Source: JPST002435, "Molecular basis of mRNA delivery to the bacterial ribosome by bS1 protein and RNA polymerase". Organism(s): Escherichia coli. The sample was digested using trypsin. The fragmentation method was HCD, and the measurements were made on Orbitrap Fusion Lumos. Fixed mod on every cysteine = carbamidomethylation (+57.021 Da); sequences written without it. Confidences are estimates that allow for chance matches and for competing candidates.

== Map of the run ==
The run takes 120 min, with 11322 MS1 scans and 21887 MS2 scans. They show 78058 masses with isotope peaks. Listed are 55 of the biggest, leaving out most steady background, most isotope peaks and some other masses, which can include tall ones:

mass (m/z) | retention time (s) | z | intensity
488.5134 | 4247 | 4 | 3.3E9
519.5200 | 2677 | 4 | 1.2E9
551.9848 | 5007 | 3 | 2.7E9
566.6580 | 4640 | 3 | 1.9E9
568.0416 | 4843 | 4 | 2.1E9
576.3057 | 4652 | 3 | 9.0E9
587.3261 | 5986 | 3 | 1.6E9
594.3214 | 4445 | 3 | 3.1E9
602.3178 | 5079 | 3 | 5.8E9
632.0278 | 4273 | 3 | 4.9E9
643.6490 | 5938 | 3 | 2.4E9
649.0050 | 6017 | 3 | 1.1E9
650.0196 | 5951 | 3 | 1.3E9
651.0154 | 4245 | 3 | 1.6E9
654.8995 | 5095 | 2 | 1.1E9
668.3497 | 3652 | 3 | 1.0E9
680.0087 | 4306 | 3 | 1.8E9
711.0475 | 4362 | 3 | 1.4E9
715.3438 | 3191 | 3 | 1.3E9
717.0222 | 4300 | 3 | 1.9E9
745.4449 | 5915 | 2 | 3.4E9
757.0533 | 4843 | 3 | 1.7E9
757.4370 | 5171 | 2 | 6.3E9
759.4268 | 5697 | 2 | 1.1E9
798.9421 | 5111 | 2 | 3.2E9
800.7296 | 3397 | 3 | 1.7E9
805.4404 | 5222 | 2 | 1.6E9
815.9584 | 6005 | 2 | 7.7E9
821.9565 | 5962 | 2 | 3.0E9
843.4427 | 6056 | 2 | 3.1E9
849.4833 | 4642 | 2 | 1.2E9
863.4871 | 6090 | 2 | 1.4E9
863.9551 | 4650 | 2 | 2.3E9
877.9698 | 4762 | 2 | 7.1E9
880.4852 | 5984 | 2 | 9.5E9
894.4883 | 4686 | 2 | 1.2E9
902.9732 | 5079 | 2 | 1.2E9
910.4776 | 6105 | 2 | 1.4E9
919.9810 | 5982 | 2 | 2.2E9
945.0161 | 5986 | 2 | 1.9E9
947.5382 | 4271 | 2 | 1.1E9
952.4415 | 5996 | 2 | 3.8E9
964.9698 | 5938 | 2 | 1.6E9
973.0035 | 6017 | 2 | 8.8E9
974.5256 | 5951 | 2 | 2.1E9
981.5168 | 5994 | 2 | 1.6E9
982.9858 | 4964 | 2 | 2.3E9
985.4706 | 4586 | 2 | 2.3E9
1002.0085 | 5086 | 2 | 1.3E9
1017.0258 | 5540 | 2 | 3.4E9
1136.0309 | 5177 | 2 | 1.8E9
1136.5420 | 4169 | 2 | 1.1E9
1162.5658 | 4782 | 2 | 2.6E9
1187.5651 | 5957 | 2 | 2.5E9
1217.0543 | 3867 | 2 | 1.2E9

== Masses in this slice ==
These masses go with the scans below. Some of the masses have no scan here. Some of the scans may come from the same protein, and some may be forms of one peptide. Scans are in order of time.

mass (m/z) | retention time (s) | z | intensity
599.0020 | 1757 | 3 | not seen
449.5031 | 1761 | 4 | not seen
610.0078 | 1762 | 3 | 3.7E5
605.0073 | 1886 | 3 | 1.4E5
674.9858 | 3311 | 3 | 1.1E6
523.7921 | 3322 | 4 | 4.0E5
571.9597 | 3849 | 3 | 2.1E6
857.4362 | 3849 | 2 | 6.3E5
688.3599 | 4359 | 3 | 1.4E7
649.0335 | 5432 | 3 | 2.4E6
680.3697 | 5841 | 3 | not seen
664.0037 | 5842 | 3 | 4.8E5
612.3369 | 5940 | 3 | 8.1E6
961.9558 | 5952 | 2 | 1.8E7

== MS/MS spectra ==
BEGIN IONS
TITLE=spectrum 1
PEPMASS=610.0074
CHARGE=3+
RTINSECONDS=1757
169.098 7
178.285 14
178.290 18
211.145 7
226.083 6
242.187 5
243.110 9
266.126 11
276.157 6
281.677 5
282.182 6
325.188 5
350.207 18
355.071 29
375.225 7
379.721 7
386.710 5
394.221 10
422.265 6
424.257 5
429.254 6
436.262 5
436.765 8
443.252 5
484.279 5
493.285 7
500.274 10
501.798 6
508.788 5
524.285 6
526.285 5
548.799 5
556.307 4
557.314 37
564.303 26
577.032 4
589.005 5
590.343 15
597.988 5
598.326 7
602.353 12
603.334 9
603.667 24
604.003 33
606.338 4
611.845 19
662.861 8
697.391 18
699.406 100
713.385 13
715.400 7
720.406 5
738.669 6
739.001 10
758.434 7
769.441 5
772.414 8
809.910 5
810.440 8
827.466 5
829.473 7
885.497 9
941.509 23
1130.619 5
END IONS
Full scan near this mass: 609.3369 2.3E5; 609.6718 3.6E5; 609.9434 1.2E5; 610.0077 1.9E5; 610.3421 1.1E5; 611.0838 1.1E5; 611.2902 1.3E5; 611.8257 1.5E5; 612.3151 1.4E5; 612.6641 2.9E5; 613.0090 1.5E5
Possible sequences:
  HQKPVPALNQP(+15.99)GGIVEK [0.30]
Matched peaks:
b2 266.126
y2 276.157
int. PAL 282.182
y3 375.225
b7++ 379.721
b3 394.221
b8++ 436.262
b9-H2O++ 484.279
b9++ 493.285
int. PALNQ 524.285
b10-NH3++ 548.799
b10++ 557.314
b5 590.343
y6 602.353
p-H2O+++ 604.003
y7-H2O 697.391
y7 715.400
b7 758.434

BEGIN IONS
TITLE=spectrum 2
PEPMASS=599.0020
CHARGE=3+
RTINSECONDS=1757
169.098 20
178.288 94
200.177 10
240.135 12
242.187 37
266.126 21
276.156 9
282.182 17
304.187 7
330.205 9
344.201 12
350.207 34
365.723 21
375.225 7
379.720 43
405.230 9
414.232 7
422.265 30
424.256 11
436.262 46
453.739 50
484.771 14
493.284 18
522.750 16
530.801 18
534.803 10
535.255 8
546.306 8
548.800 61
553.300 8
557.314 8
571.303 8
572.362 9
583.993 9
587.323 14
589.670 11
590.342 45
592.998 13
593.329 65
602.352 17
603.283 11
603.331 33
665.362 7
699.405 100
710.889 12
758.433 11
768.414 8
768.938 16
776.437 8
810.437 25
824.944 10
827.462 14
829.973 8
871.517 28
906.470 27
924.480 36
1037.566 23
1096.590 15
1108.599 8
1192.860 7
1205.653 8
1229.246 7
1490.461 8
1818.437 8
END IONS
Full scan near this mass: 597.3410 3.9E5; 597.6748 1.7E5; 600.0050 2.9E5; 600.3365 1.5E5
Possible sequences:
  HQKPVPALN(-17.03)QPGGIVEK [0.90]
Matched peaks:
int. PA 169.098
b2 266.126
y2 276.156
int. PAL 282.182
b6++ 344.201
y7++ 350.207
y3 375.225
b7++ 379.720
y8-H2O++ 405.230
y8++ 414.232
int. PGGIV 424.256
b8++ 436.262
y9-H2O++ 453.739
b9++ 484.771
b10++ 548.800
int. PGGIVE 553.300
b5 590.342
p-H2O+++ 592.998
p-NH3+++ 593.329
y6 602.352
y12++ 603.331
y7 699.405
b14++ 710.889
b7 758.433
y8-NH3 810.437
b16++ 824.944
y8 827.462
b8 871.517
y9-H2O 906.470
y9 924.480
y10 1037.566
b10 1096.590
y11 1108.599
y12 1205.653

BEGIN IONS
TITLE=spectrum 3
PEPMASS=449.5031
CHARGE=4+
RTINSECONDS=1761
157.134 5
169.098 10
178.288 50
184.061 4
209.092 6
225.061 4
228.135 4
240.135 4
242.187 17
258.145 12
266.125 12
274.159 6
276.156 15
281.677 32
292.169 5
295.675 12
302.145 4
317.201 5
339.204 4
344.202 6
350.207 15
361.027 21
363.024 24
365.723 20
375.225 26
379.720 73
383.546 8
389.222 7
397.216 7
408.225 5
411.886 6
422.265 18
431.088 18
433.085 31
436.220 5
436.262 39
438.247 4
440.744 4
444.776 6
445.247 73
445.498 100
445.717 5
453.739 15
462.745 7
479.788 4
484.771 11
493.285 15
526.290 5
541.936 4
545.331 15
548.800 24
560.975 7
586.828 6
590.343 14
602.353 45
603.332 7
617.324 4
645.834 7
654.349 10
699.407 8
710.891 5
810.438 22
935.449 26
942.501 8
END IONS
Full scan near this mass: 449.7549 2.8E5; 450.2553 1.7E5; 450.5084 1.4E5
Same neutral mass as scan 2, in a different charge state and at about the same time. The peaks in common include that scan's b10++, b14++, y2, y3, y6, y7, y7++ and y12++.
Possible sequences:
  HQKPVPALN(-17.03)QPGGIVEK [0.60]
  HQKPVPALNQ(-17.03)PGGIVEK [0.15]
The site of the modification is ambiguous.
Matched peaks for the leading candidate:
int. PA 169.098
int. GGI 228.135
y2-H2O 258.145
b2 266.125
y2 276.156
b5++ 295.675
b6++ 344.202
y7++ 350.207
y3 375.225
b7++ 379.720
int. LN(-17.03)QP 436.220
b8++ 436.262
p-NH3++++ 445.247
p-NH3++++ isotope 445.498
y9-H2O++ 453.739
y9++ 462.745
b9++ 484.771
y5 545.331
b10++ 548.800
b5 590.343
y6 602.353
y12++ 603.332
b12-NH3++ 617.324
b13-NH3++ 645.834
b13++ 654.349
y7 699.407
b14++ 710.891
y8-NH3 810.438

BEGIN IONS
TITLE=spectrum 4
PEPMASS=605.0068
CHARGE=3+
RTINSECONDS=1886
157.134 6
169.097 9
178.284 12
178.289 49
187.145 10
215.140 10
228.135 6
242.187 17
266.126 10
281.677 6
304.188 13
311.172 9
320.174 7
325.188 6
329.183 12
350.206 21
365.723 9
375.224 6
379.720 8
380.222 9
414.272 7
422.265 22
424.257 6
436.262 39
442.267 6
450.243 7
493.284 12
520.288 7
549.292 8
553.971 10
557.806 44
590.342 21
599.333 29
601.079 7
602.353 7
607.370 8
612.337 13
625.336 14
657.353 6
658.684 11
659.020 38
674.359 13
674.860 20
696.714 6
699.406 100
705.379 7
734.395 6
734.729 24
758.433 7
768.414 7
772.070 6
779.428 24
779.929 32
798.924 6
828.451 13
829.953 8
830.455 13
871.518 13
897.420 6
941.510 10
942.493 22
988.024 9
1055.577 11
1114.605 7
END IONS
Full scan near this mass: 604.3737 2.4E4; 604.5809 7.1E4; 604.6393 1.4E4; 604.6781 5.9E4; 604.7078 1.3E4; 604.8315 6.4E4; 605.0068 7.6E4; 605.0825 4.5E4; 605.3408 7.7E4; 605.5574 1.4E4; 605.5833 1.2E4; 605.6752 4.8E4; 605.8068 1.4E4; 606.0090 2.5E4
Against scan 2, this peptide measures about 18.01 Da heavier. The peaks in common include that scan's b7, b7++, b8, b8++, y3, y6, y7 and y7++. Shifted by that mass, divided by the ion's charge: scan 2's b10 to 1114.605, b10++ to 557.806, y9 to 942.493, y10 to 1055.577, y12++ to 612.337.
Possible sequences:
  HQKPVPALNQ(+0.98)PGGIVEK [0.98]
Matched peaks:
int. PA 169.097
int. LN 228.135
b2 266.126
int. PGGI 325.188
y7++ 350.206
y3 375.224
b7++ 379.720
int. PGGIV 424.257
b8++ 436.262
b9++ 493.284
b10-NH3++ 549.292
b10++ 557.806
b5 590.342
p-NH3+++ 599.333
y6 602.353
y12++ 612.337
y7 699.406
b7 758.433
y8 828.451
b8 871.518
y9 942.493
y10 1055.577
b10 1114.605

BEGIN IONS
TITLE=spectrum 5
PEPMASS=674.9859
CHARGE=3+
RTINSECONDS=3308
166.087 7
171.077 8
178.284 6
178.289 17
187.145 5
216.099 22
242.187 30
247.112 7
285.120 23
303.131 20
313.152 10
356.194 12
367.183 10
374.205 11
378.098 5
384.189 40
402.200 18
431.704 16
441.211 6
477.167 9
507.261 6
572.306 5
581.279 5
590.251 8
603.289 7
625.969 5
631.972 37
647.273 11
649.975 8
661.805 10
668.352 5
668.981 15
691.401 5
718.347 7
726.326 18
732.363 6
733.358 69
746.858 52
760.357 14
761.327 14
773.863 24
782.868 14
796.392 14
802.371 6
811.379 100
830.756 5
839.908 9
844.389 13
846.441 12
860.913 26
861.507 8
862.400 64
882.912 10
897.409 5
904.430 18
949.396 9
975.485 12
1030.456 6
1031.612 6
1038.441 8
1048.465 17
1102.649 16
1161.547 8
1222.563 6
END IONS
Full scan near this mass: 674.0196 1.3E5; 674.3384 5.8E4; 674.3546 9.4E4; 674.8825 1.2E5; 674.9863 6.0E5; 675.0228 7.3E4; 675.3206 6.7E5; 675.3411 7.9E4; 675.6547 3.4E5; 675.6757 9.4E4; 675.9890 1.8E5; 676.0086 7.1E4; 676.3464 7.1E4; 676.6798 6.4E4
Possible sequences: no reliable match

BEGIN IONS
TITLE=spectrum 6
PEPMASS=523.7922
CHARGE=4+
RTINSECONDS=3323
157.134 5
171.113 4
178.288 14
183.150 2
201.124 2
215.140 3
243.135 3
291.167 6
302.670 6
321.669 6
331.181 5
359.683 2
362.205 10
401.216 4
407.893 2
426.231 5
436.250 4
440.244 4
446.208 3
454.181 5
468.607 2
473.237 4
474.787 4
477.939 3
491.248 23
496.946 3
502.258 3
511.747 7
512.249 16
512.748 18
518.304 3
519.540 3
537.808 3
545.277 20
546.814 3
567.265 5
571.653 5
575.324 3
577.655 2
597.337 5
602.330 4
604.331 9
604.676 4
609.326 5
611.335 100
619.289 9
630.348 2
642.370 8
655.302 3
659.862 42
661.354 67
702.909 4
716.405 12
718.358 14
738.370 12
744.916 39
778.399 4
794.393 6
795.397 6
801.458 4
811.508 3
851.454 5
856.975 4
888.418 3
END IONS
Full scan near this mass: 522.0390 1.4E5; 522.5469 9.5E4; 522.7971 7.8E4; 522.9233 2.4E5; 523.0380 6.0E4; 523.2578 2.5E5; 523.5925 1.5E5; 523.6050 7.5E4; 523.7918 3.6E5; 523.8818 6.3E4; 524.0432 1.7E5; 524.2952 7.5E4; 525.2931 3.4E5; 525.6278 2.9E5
Possible sequences:
  RVIESLIHSGEPLGLEAGSK [0.99]
Matched peaks:
int. LG 171.113
int. SL 201.124
int. IE-CO 215.140
int. IE 243.135
y3 291.167
y6++ 302.670
y7++ 331.181
y4 362.205
b11+++ 407.893
y9++ 436.250
b12+++ 440.244
y5-H2O 473.237
b8++ 474.787
b13+++ 477.939
y5 491.248
b14+++ 496.946
b9++ 518.304
p-NH3++++ 519.540
b10-H2O++ 537.808
b10++ 546.814
b16+++ 577.655
b11-H2O++ 602.330
y6 604.331
b11++ 611.335
b12++ 659.862
y7 661.354
b13++ 716.405
b14++ 744.916
b15++ 801.458
b7 811.508
b16-H2O++ 856.975

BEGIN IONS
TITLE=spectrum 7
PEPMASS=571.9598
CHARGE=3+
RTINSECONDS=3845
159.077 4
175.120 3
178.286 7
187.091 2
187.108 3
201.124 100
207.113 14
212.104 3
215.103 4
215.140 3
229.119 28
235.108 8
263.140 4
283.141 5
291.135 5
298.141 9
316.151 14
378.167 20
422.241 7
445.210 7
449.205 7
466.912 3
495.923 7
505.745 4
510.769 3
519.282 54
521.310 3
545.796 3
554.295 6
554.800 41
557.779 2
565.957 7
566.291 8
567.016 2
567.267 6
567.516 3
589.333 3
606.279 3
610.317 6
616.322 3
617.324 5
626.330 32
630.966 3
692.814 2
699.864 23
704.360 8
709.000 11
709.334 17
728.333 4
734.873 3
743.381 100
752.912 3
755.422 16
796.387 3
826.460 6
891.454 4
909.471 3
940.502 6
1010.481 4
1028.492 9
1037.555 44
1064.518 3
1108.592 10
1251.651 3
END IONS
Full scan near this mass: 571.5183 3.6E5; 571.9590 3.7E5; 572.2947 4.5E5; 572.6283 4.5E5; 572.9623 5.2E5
Possible sequences:
  DISFE(+14.02)APNAPHVFQK [0.90]
Matched peaks:
int. E(+14.02)A-CO 187.108
a2 201.124
int. SF-CO 207.113
int. PN 212.104
int. E(+14.02)A 215.103
b2 229.119
int. SF 235.108
int. FE(+14.02)-CO 263.140
int. APN 283.141
int. FE(+14.02) 291.135
b3-H2O 298.141
b3 316.151
int. SFE(+14.02) 378.167
y3 422.241
b4-H2O 445.210
int. SFE(+14.02)A 449.205
y12+++ 466.912
y13+++ 495.923
y9-NH3++ 510.769
y9++ 519.282
y4 521.310
y10++ 554.800
p-H2O+++ 565.957
p-H2O+++ isotope 566.291
b5 606.279
int. PNAPHV 616.322
y11-H2O++ 617.324
y11++ 626.330
y12++ 699.864
y13-NH3++ 734.873
y13++ 743.381
y6 755.422
y7 826.460
y8 940.502
y9 1037.555
y10 1108.592
y11 1251.651

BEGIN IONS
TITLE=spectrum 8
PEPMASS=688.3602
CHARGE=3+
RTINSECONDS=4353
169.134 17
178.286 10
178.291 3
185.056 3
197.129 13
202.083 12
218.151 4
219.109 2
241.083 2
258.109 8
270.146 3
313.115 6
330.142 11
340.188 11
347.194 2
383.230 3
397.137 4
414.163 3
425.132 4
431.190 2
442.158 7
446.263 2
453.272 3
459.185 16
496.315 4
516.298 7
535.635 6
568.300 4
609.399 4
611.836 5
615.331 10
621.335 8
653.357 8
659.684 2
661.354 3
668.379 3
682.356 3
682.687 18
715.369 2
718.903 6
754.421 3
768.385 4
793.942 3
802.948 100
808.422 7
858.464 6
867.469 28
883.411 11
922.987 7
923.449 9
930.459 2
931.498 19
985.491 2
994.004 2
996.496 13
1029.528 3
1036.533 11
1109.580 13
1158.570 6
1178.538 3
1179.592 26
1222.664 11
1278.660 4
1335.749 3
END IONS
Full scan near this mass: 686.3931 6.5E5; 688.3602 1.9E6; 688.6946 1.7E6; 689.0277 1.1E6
Possible sequences:
  SNQEPATILLIDDHPMLR [0.99]
Matched peaks:
b2-NH3 185.056
b2 202.083
int. QE 258.109
int. PAT 270.146
b3-NH3 313.115
b3 330.142
int. PATI 383.230
a4 431.190
b4-NH3 442.158
b4 459.185
int. PATIL 496.315
y4 516.298
int. PATILL 609.399
y10++ 611.836
y16+++ 621.335
y5 653.357
y11++ 668.379
p-H2O+++ 682.356
p-NH3+++ 682.687
y12++ 718.903
y13++ 754.421
y6 768.385
y14-H2O++ 793.942
y14++ 802.948
y15-H2O++ 858.464
y15++ 867.469
y7 883.411
y16-NH3++ 922.987
y16++ 931.498
y8 996.496
y9 1109.580
y10 1222.664
b12-NH3 1278.660
y11 1335.749

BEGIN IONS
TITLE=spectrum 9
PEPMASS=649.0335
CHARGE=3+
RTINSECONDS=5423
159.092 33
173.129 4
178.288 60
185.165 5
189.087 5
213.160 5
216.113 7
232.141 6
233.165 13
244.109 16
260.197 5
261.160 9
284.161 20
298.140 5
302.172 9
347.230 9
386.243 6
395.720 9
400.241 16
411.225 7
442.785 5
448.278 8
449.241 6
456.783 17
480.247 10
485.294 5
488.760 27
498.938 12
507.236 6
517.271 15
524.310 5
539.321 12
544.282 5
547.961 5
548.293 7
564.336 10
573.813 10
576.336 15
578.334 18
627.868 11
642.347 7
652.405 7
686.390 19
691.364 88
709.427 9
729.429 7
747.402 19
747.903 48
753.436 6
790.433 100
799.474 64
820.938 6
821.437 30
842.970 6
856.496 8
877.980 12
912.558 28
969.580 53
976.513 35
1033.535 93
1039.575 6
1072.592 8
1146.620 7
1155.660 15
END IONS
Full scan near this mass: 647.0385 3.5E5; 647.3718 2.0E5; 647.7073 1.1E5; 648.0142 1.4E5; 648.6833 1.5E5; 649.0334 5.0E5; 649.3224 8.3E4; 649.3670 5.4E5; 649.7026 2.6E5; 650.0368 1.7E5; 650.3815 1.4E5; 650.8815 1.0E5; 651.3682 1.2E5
Possible sequences:
  FIKPAELLGWVDQTSLK [0.99]
Matched peaks:
W immonium 159.092
int. TS 189.087
int. GW-CO 216.113
a2 233.165
int. GW 244.109
y2 260.197
b2 261.160
int. TSL-H2O 284.161
int. PAE 298.140
int. TSL 302.172
y3 347.230
y7++ 395.720
b7++ 400.241
int. PAEL 411.225
y4 448.278
b8++ 456.783
y8-NH3++ 480.247
b9++ 485.294
y8++ 488.760
y9++ 517.271
int. PAELL 524.310
y10++ 573.813
y5 576.336
b10++ 578.334
b11++ 627.868
b6 686.390
y6 691.364
y7 790.433
b7 799.474
y15++ 842.970
b8 912.558
b9 969.580
y8 976.513
y9 1033.535
y10 1146.620
b10 1155.660

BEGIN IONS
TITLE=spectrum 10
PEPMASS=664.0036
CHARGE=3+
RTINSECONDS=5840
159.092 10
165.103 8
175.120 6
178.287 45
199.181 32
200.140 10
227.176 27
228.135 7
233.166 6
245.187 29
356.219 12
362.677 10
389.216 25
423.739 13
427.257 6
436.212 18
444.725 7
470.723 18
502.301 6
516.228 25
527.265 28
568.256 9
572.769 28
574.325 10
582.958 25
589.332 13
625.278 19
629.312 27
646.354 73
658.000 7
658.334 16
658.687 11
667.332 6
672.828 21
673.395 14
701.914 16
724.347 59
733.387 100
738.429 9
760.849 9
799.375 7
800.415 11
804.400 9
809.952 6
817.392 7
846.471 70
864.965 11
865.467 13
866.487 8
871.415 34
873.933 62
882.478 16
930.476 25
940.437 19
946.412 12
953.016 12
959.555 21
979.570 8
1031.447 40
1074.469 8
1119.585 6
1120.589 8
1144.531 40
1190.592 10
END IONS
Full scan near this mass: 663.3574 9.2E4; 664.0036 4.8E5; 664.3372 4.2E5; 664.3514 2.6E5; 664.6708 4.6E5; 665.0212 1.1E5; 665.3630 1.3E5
Possible sequences:
  HADLMGVFCILSGSLNQK [0.99]
Matched peaks:
int. IL-CO 199.181
int. LN-CO 200.140
int. IL 227.176
int. LN 228.135
b7++ 362.677
y3 389.216
y8++ 423.739
b8++ 436.212
y4 502.301
b9++ 516.228
b5 568.256
b10++ 572.769
y5 589.332
b6 625.278
b11++ 629.312
y6 646.354
p-H2O+++ 658.000
p-NH3+++ 658.334
b12++ 672.828
b7 724.347
y7 733.387
y8 846.471
b8 871.415
y9 959.555
b9 1031.447
y10 1119.585
y10 isotope 1120.589
b10 1144.531

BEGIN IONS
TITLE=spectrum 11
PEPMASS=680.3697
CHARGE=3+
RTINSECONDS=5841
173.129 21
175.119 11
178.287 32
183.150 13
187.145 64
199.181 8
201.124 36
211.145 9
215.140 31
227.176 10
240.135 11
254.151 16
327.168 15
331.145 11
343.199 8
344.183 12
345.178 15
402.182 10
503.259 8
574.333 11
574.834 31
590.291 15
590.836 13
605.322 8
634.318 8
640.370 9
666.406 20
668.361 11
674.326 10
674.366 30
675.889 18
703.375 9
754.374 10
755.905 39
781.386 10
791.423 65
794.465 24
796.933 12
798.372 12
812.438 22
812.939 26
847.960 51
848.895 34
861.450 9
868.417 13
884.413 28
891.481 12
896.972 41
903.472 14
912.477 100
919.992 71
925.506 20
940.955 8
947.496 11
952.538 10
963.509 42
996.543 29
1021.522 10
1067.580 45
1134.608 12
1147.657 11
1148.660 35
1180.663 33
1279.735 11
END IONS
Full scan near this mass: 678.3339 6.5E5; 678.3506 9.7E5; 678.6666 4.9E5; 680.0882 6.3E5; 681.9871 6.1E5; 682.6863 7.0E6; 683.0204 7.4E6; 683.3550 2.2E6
Possible sequences:
  LSGSLACAVIAAMQGAHIIR [0.99]
Matched peaks:
a2 173.129
y1 175.119
int. II-CO 199.181
b2 201.124
int. II 227.176
b3-H2O 240.135
b4-H2O 327.168
int. CAV 331.145
b4 345.178
int. ACAV 402.182
y11++ 590.836
y12++ 640.370
y6 666.406
p-H2O+++ 674.366
y13++ 675.889
y14++ 755.905
y15++ 791.423
y7 794.465
y16++ 847.960
y17++ 891.481
y18++ 919.992
y8 925.506
y19++ 963.509
y9 996.543
y10 1067.580
y11 1180.663
y12 1279.735

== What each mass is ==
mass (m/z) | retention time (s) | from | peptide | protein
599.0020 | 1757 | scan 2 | HQKPVPALN(-17.03)QPGGIVEK | rplX
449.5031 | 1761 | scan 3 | HQKPVPALN(-17.03)QPGGIVEK (uncertain) | rplX, if the peptide is right
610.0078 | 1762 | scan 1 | HQKPVPALNQP(+15.99)GGIVEK (only a guess) | rplX, if the peptide is right
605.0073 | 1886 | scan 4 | HQKPVPALNQ(+0.98)PGGIVEK | rplX
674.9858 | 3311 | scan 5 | unassigned | -
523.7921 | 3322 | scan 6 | RVIESLIHSGEPLGLEAGSK | speA
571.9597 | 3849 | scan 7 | DISFE(+14.02)APNAPHVFQK | secB
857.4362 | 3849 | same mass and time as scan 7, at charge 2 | DISFE(+14.02)APNAPHVFQK | secB
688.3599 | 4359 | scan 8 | SNQEPATILLIDDHPMLR | narL
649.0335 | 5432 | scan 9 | FIKPAELLGWVDQTSLK | ubiG
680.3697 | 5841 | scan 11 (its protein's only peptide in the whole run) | LSGSLACAVIAAMQGAHIIR | folP (rests on one peptide)
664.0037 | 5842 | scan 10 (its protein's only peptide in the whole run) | HADLMGVFCILSGSLNQK | serB (rests on one peptide)
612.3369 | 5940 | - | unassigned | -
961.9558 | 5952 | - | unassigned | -